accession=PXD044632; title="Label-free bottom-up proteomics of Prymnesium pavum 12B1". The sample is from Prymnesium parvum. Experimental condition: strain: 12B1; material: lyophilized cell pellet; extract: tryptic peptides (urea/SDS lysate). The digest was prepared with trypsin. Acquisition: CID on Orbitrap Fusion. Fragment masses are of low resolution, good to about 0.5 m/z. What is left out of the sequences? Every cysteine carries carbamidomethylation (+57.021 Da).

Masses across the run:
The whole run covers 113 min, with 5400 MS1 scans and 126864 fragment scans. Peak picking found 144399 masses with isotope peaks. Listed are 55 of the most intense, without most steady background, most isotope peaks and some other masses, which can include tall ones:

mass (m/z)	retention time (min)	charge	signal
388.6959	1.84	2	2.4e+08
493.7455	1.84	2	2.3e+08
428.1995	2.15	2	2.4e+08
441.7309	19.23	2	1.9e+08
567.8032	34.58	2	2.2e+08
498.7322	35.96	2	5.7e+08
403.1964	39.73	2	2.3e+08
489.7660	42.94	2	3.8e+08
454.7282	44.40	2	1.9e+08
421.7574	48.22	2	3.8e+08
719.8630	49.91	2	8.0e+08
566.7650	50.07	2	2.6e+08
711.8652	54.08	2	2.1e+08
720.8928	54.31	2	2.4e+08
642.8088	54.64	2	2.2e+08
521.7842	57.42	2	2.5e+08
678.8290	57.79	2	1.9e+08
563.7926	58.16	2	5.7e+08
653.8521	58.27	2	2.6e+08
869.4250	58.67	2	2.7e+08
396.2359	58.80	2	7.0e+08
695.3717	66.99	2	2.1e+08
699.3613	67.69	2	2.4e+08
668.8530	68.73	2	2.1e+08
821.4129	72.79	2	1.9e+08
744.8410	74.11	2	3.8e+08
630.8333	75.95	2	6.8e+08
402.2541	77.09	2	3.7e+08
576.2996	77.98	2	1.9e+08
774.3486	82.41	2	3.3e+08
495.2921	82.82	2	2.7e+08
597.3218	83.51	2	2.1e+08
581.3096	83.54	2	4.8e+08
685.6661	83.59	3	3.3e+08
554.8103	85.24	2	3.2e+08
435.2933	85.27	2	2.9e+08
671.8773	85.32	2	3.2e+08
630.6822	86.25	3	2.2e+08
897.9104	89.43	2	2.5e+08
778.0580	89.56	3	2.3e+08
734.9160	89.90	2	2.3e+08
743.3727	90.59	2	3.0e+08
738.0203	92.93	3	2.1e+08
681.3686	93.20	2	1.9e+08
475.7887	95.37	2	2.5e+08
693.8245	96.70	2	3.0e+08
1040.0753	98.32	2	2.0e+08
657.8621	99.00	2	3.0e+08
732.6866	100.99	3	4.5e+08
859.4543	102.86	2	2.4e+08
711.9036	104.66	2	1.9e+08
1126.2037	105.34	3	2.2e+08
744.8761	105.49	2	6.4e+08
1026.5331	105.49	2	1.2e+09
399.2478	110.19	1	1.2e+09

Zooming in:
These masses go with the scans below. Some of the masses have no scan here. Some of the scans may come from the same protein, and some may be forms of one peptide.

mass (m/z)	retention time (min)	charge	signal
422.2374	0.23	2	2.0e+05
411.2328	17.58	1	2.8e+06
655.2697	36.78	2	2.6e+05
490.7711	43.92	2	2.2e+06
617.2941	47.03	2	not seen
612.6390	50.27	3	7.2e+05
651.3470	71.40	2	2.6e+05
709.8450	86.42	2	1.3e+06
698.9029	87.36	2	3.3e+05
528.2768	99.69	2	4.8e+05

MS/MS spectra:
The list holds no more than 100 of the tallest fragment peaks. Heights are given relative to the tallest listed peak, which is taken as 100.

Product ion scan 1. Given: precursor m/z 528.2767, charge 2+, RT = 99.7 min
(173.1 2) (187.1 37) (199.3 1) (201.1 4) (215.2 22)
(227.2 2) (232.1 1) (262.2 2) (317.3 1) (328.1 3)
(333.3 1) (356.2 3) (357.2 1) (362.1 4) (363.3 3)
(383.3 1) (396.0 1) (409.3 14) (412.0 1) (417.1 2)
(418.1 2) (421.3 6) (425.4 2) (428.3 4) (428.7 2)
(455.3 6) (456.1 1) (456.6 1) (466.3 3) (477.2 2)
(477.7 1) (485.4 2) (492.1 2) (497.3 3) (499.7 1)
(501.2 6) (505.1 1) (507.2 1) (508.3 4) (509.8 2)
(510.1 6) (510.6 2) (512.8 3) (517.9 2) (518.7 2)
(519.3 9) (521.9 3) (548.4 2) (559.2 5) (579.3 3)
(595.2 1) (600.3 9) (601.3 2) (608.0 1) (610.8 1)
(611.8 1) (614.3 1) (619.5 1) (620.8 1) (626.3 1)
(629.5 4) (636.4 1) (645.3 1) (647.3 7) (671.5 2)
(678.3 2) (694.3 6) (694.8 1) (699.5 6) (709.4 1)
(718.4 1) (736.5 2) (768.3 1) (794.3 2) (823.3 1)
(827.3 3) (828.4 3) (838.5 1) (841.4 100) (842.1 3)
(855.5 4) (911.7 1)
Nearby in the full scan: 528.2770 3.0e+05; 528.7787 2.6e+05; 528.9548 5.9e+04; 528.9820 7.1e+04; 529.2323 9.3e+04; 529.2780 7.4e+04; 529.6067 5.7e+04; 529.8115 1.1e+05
Fragment annotation: 409.3 [y3 +FSR], 508.3 [y4 +V], 579.3 [y5 +A], 694.3 [y6 +D], 841.4 [y7 +F], 421.3 [y7^2+], 215.2 [b2 +TI], 362.1 [b3 +F], 477.2 [b4 +D], 647.3 [b6 +AV], 629.5 [b6-18], 187.1 [a2], 519.3 [parent-18^2+]
Suggested sequence: TIFDAVFSR, secure, 99%
From: Uncharacterized protein (AB1Y20_007526, A0AB34IXQ9)

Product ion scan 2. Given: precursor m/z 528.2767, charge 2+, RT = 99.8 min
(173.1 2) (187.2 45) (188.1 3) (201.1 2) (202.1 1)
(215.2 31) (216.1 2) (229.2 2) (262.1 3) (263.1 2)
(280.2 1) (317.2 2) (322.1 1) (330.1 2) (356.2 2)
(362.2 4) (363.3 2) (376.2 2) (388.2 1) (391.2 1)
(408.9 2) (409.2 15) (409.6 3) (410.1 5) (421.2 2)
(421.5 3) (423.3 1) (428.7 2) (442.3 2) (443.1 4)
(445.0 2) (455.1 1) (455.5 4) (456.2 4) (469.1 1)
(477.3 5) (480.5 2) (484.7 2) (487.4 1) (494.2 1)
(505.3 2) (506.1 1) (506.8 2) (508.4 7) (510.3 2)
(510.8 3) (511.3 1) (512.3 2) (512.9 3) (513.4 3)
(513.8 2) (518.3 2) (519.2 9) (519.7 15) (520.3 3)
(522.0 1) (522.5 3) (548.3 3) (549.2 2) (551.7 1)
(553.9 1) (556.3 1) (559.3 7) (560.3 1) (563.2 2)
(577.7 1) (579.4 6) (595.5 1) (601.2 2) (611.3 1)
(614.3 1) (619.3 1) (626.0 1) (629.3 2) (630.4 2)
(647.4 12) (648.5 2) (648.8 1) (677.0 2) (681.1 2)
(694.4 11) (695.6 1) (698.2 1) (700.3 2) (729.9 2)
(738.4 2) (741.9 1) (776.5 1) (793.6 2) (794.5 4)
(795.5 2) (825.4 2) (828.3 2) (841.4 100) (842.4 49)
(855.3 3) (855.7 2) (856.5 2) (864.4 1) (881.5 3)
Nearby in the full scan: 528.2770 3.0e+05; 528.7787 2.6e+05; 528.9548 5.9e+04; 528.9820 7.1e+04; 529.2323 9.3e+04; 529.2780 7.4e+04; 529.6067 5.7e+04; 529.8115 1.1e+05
The same precursor as scan 1 and at about the same time. Recurring here: that scan's b4, b6, y3, y4, y5, y6, y7 and y7^2+.
Fragment annotation: 262.1 [y2 +SR], 409.2 [y3 +F], 508.4 [y4 +V], 579.4 [y5 +A], 694.4 [y6 +D], 841.4 [y7 +F], 421.2 [y7^2+], 215.2 [b2 +TI], 362.2 [b3 +F], 477.3 [b4 +D], 548.3 [b5 +A], 647.4 [b6 +V], 794.5 [b7 +F], 881.5 [b8 +S], 187.2 [a2], 519.2 [parent-18^2+], 648.5 [b6 M+1], 695.6 [y6 M+1], 795.5 [b7 M+1], 842.4 [y7 M+1]
Suggested sequence: TIFDAVFSR, secure, 99%
From: Uncharacterized protein (AB1Y20_007526, A0AB34IXQ9)

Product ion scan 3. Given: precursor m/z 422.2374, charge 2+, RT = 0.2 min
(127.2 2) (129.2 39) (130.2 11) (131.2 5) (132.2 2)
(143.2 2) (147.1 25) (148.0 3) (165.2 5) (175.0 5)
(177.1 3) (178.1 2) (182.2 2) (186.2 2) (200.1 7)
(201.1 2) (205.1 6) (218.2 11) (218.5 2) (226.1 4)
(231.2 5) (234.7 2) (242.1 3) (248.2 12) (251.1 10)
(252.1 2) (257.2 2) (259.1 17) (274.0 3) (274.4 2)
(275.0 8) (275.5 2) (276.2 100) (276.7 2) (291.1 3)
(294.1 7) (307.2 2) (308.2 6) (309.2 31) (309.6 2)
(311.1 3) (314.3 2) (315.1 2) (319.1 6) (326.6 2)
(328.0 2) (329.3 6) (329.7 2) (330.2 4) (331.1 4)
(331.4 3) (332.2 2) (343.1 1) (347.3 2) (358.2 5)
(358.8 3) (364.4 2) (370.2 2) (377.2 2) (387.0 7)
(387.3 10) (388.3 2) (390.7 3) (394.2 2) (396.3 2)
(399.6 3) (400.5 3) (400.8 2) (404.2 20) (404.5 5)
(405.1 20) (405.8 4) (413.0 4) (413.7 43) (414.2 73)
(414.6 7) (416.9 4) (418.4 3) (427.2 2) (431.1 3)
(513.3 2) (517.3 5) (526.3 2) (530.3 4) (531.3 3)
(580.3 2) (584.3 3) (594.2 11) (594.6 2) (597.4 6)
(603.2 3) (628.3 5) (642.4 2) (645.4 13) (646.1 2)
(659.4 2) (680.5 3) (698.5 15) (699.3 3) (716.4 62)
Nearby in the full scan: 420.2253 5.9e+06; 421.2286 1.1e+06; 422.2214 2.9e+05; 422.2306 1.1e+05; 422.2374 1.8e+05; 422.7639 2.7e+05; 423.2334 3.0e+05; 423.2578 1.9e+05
Fragment annotation: no ion series assigned
Suggested sequence: unassigned

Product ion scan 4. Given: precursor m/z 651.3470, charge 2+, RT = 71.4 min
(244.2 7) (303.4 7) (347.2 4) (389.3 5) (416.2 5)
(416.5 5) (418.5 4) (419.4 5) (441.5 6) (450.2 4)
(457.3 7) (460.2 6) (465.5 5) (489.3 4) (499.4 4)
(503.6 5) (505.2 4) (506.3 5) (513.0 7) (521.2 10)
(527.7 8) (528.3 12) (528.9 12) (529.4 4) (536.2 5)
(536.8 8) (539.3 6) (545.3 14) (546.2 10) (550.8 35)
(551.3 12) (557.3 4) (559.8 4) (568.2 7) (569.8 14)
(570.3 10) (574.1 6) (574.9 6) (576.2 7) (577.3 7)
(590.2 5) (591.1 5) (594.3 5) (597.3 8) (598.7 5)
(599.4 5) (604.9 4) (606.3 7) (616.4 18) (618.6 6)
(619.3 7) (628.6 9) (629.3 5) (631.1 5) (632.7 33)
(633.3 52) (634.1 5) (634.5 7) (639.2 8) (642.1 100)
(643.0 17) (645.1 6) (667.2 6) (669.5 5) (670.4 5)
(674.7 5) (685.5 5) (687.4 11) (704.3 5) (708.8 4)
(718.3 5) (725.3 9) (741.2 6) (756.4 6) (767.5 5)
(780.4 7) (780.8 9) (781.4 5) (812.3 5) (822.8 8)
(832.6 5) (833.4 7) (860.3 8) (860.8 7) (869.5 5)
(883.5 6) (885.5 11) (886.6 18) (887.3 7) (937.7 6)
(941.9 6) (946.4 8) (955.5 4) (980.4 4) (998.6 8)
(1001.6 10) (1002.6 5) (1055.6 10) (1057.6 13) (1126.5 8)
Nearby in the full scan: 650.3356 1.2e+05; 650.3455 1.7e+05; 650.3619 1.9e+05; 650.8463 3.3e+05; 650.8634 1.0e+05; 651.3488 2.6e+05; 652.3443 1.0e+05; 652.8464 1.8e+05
Fragment annotation: no ion series assigned
Suggested sequence: not identified

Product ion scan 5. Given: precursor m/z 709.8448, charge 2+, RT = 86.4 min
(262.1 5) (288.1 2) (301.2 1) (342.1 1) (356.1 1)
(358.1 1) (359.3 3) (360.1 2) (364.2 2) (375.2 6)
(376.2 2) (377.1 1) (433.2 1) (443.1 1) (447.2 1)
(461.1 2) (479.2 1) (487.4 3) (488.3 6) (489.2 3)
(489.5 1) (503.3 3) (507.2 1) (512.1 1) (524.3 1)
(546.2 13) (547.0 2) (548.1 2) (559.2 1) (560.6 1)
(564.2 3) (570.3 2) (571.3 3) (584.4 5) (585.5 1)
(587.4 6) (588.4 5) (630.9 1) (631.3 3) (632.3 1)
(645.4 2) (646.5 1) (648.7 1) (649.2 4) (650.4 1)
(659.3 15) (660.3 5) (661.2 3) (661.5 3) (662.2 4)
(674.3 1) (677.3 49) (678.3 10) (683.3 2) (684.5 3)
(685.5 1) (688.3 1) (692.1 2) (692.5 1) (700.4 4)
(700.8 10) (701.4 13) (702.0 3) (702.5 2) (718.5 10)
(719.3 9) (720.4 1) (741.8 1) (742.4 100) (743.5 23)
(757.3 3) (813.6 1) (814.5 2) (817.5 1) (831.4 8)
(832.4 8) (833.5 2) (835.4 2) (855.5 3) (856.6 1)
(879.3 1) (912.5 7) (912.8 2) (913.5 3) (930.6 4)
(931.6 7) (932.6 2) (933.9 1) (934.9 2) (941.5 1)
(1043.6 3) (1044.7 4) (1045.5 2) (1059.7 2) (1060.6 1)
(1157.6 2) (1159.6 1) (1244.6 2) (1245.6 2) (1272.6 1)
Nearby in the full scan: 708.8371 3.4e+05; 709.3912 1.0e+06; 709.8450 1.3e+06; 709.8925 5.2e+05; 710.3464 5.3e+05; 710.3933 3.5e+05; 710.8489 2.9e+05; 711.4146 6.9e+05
Fragment annotation: 359.3 [y3 +ALR], 487.4 [y4 +Q], 742.4 [y7 +PSA], 855.5 [y8 +L], 912.5 [y9 +G], 564.2 [b5], 677.3 [b6 +L], 1244.6 [b12], 546.2 [b5-18], 659.3 [b6-18], 1043.6 [b10-17], 700.8 [parent-18^2+], 660.3 [b6-18 M+1], 678.3 [b6 M+1], 743.5 [y7 M+1], 856.6 [y8 M+1], 1245.6 [b12 M+1]
Suggested sequence: EDDFGLPSAQALR, secure, 99%
From: RRM domain-containing protein (AB1Y20_020660, A0AB34JY25)

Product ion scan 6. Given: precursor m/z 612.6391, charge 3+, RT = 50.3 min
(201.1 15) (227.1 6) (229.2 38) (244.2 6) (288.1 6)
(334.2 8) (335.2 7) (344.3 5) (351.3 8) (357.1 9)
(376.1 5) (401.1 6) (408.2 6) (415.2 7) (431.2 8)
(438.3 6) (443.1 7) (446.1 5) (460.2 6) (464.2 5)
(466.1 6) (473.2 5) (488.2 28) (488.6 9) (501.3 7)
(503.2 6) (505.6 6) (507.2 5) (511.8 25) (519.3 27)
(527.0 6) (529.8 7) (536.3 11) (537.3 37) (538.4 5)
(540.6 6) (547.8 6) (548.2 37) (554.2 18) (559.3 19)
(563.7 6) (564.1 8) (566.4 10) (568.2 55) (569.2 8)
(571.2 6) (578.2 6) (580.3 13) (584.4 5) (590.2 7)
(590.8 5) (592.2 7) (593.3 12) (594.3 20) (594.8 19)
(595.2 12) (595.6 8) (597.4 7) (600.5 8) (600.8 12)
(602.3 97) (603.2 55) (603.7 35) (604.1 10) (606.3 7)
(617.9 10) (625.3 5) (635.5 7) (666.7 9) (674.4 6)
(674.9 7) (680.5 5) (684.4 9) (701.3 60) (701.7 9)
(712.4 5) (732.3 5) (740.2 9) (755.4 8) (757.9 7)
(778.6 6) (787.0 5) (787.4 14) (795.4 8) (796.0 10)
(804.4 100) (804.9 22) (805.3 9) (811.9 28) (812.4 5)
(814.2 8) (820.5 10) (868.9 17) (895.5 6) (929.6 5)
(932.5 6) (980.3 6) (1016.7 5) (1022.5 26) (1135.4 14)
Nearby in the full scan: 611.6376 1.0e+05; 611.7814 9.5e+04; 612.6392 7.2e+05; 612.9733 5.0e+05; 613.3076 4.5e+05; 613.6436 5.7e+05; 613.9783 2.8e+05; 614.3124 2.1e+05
Fragment annotation: 431.2 [y4], 488.2 [y5 +G], 602.3 [y6 +N], 701.3 [y7 +V], 929.6 [y9 +DI], 804.4 [y15^2+], 868.9 [y16^2+ +E], 229.2 [b2 +VE], 507.2 [b4 +YD], 820.5 [b7 +KGQ], 1022.5 [b9 +SD], 511.8 [b9^2+], 1135.4 [b10 +I], 568.2 [b10^2+], 617.9 [b11^2+ +V], 674.9 [b12^2+ +N], 684.4 [y7-17], 559.3 [b10-18^2+], 201.1 [a2]
Suggested sequence: VEYDKGQSDIVNGGNIK, secure, 99%
From: Uncharacterized protein (AB1Y20_001273, A0AB34KD37)

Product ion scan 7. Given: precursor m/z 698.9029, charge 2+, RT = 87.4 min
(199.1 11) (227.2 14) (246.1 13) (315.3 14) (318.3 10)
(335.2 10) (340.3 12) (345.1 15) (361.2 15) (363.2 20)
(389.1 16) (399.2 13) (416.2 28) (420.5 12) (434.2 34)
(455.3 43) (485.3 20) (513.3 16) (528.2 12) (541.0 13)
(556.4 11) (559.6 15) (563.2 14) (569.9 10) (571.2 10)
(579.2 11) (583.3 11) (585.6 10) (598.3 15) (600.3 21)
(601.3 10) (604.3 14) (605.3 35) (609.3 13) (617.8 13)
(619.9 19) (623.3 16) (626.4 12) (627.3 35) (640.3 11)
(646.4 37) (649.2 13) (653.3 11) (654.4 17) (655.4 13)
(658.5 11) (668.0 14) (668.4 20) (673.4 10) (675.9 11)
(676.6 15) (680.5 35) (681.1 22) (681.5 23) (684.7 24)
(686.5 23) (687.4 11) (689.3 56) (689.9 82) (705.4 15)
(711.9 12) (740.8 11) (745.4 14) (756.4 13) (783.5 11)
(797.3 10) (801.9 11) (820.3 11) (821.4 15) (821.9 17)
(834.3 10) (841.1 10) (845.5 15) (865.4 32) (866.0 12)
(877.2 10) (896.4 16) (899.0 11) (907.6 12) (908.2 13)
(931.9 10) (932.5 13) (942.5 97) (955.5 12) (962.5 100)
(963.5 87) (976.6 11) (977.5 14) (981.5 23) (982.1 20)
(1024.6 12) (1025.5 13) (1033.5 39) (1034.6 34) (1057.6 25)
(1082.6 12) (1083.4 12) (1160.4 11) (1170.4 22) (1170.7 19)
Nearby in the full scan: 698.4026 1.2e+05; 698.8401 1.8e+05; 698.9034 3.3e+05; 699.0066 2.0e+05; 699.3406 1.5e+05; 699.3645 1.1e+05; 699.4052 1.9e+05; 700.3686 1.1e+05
Fragment annotation: 361.2 [y3 +ITK], 845.5 [y8], 942.5 [y9 +P], 1057.6 [y10 +D], 1170.7 [y11 +L], 227.2 [b2 +LL], 340.3 [b3 +L], 455.3 [b4 +D], 623.3 [b6 +PA], 907.6 [b9 +VNA], 605.3 [b6-18], 199.1 [a2], 689.9 [parent-18^2+]
Suggested sequence: LLLDPAVNAEITK, secure, 99%
From: Uncharacterized protein (AB1Y20_003716, A0AB34J8F8)

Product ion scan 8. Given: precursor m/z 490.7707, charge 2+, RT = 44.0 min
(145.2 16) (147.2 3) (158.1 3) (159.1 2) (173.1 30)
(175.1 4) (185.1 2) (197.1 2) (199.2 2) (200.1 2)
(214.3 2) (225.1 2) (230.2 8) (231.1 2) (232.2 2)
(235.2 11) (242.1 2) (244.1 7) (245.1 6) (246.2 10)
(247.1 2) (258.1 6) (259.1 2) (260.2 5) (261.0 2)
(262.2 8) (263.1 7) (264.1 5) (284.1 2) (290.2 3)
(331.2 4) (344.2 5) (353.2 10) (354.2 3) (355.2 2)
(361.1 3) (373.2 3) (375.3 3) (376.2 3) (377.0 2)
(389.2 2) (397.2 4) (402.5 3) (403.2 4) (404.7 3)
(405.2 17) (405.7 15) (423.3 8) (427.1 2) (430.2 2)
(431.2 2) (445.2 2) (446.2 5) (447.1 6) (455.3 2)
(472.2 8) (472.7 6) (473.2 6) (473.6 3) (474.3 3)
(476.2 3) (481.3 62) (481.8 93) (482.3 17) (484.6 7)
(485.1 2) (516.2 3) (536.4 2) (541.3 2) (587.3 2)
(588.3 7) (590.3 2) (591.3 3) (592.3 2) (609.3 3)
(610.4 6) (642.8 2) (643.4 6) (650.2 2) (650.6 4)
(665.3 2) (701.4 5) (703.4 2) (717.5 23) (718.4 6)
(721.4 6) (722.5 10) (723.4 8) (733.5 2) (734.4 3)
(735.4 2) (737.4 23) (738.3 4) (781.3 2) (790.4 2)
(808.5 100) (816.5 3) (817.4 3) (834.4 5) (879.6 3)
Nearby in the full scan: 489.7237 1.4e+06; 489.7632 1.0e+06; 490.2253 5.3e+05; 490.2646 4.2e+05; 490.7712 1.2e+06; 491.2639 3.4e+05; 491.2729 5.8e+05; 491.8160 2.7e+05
Fragment annotation: 147.2 [y1 +K], 260.2 [y2 +L], 353.2 [y6^2+], 721.4 [b6], 258.1 [b2-18], 816.5 [b7-18], 817.4 [b7-17], 481.8 [parent-18^2+]
Suggested sequence: KM[+15.9949]ARMSLK, outside chance, 35% or KMARM[+15.9949]SLK, outside chance, 15%
Positional isomers that this scan does not fully resolve.
From: GAF domain-containing protein (AB1Y20_018708, A0AB34JPH4), if the peptide is right

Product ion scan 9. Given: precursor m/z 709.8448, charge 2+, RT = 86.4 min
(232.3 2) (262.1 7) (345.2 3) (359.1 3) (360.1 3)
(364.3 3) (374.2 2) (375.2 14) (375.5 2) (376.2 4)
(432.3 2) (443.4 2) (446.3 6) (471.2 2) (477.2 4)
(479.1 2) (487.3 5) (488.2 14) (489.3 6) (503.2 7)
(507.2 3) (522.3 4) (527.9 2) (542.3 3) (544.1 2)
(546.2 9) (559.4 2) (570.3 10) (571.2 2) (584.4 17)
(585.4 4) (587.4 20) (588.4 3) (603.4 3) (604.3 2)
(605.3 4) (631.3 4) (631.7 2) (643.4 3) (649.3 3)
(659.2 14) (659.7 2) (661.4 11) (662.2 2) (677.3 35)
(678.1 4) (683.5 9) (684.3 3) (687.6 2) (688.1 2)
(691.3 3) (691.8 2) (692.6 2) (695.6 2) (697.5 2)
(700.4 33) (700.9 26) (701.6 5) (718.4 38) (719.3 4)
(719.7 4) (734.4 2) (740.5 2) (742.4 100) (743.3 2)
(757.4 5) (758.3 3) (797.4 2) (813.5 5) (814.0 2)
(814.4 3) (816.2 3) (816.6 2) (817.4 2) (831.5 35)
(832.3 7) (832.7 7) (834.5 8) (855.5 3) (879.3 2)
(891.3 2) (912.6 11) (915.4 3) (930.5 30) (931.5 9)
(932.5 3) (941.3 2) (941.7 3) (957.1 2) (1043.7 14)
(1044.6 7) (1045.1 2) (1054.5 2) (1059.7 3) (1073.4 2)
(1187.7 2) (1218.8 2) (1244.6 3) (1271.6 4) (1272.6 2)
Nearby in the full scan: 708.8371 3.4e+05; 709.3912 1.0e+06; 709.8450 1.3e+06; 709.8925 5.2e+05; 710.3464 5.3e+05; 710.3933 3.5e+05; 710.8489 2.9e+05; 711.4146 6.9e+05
Same precursor as scan 5 and at about the same time. Recurring here: scan 5's b6, b12, y3, y4, y7, y8 and y9.
Fragment annotation: 359.1 [y3 +ALR], 487.3 [y4 +Q], 742.4 [y7 +PSA], 855.5 [y8 +L], 912.6 [y9 +G], 1059.7 [y10 +F], 507.2 [b4], 677.3 [b6 +GL], 1244.6 [b12], 1271.6 [y12-18], 546.2 [b5-18], 659.2 [b6-18], 700.4 [parent-18^2+], 678.1 [b6 M+1], 743.3 [y7 M+1]
Suggested sequence: EDDFGLPSAQALR, secure, 99%
From: RRM domain-containing protein (AB1Y20_020660, A0AB34JY25)

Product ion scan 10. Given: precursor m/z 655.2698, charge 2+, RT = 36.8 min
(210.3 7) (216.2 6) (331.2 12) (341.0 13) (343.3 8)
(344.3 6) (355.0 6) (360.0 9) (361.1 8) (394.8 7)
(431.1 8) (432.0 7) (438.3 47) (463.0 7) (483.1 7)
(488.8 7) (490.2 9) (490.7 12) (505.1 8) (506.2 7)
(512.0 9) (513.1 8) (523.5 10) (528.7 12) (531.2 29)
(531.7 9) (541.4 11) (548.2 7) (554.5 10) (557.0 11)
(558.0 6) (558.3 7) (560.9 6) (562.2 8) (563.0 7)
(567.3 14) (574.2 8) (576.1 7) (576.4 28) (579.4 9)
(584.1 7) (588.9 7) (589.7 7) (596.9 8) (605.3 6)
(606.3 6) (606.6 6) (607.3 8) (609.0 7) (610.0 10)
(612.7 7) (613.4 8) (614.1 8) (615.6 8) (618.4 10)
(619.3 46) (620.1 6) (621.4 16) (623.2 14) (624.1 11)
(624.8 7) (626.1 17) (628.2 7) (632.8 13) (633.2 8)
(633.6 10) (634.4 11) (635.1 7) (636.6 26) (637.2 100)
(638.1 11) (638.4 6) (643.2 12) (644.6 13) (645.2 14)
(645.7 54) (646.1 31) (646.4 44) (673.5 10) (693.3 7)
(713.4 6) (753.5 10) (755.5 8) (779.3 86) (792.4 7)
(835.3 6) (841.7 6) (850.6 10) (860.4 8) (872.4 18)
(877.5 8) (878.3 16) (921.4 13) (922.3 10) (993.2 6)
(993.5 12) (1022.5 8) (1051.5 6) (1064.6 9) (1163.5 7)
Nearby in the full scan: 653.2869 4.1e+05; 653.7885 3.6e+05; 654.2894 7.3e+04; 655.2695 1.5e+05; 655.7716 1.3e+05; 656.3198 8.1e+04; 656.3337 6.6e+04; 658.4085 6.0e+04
Fragment annotation: 619.3 [y5], 779.3 [y6 +C], 878.3 [y7 +V], 993.5 [y8 +D], 1064.6 [y9 +A], 576.4 [y10^2+ +S], 531.2 [b6], 1163.5 [b11], 860.4 [y7-18], 646.4 [parent-18^2+]
Suggested sequence: GTSADVCPDMEK, secure, 99%
From: Uncharacterized protein (AB1Y20_013531, A0AB34IFT5)

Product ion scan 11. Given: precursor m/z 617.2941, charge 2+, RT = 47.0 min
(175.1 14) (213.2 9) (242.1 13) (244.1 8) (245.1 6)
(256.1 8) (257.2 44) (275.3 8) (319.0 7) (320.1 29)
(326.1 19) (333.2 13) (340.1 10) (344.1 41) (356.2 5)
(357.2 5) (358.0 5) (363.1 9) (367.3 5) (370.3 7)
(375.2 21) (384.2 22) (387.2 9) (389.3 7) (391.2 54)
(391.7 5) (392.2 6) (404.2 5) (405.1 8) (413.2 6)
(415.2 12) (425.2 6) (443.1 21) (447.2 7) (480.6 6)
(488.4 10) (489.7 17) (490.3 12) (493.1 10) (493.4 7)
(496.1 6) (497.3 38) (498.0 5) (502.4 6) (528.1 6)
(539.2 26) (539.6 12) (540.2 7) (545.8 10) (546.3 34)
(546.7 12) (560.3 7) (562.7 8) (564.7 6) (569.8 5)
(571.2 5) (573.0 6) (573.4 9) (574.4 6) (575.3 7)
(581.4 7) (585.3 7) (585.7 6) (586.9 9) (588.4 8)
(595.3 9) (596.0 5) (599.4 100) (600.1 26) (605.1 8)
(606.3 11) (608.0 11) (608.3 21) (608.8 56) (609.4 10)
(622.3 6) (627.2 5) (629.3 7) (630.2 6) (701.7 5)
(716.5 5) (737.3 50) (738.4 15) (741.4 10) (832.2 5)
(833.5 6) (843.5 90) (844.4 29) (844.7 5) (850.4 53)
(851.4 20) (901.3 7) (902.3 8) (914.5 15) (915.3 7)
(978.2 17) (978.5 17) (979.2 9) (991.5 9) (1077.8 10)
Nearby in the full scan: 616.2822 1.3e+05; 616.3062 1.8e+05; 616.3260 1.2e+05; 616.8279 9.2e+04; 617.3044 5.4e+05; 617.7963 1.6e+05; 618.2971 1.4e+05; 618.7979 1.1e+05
Fragment annotation: 175.1 [y1 +R], 333.2 [y3 +GT], 493.1 [y4 +C], 622.3 [y5 +E], 737.3 [y6 +D], 850.4 [y7 +L], 978.5 [y8 +Q], 546.3 [y9^2+ +I], 256.1 [b3 +AAI], 384.2 [b4 +Q], 497.3 [b5 +L], 741.4 [b7 +DE], 901.3 [b8 +C], 367.3 [b4-17], 595.3 [b6-17], 356.2 [a4], 608.3 [parent-18^2+], 738.4 [y6 M+1], 851.4 [y7 M+1]
Suggested sequence: AAIQLDECGTR, secure, 99%
From: Uncharacterized protein (AB1Y20_007526, A0AB34IXQ9)

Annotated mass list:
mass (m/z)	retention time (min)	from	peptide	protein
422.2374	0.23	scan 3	unassigned	-
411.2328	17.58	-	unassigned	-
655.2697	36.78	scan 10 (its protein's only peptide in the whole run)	GTSADVCPDMEK	Uncharacterized protein (A0AB34IFT5) (rests on one peptide)
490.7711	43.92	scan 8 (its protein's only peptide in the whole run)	KM[+15.9949]ARMSLK (only a guess)	GAF domain-containing protein (A0AB34JPH4), if the peptide is right (rests on one peptide)
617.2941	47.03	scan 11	AAIQLDECGTR	Uncharacterized protein (A0AB34IXQ9)
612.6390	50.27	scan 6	VEYDKGQSDIVNGGNIK	Uncharacterized protein (A0AB34KD37)
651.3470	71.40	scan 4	unassigned	-
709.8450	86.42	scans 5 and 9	EDDFGLPSAQALR	RRM domain-containing protein (A0AB34JY25)
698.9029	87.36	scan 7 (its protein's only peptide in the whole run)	LLLDPAVNAEITK	Uncharacterized protein (A0AB34J8F8) (rests on one peptide)
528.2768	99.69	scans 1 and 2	TIFDAVFSR	Uncharacterized protein (A0AB34IXQ9)

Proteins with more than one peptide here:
- Scans 1, 2 and 11: 2 peptides of Uncharacterized protein (AB1Y20_007526, A0AB34IXQ9). These scans cover residues 173-181 and 236-246 of its 251 residues.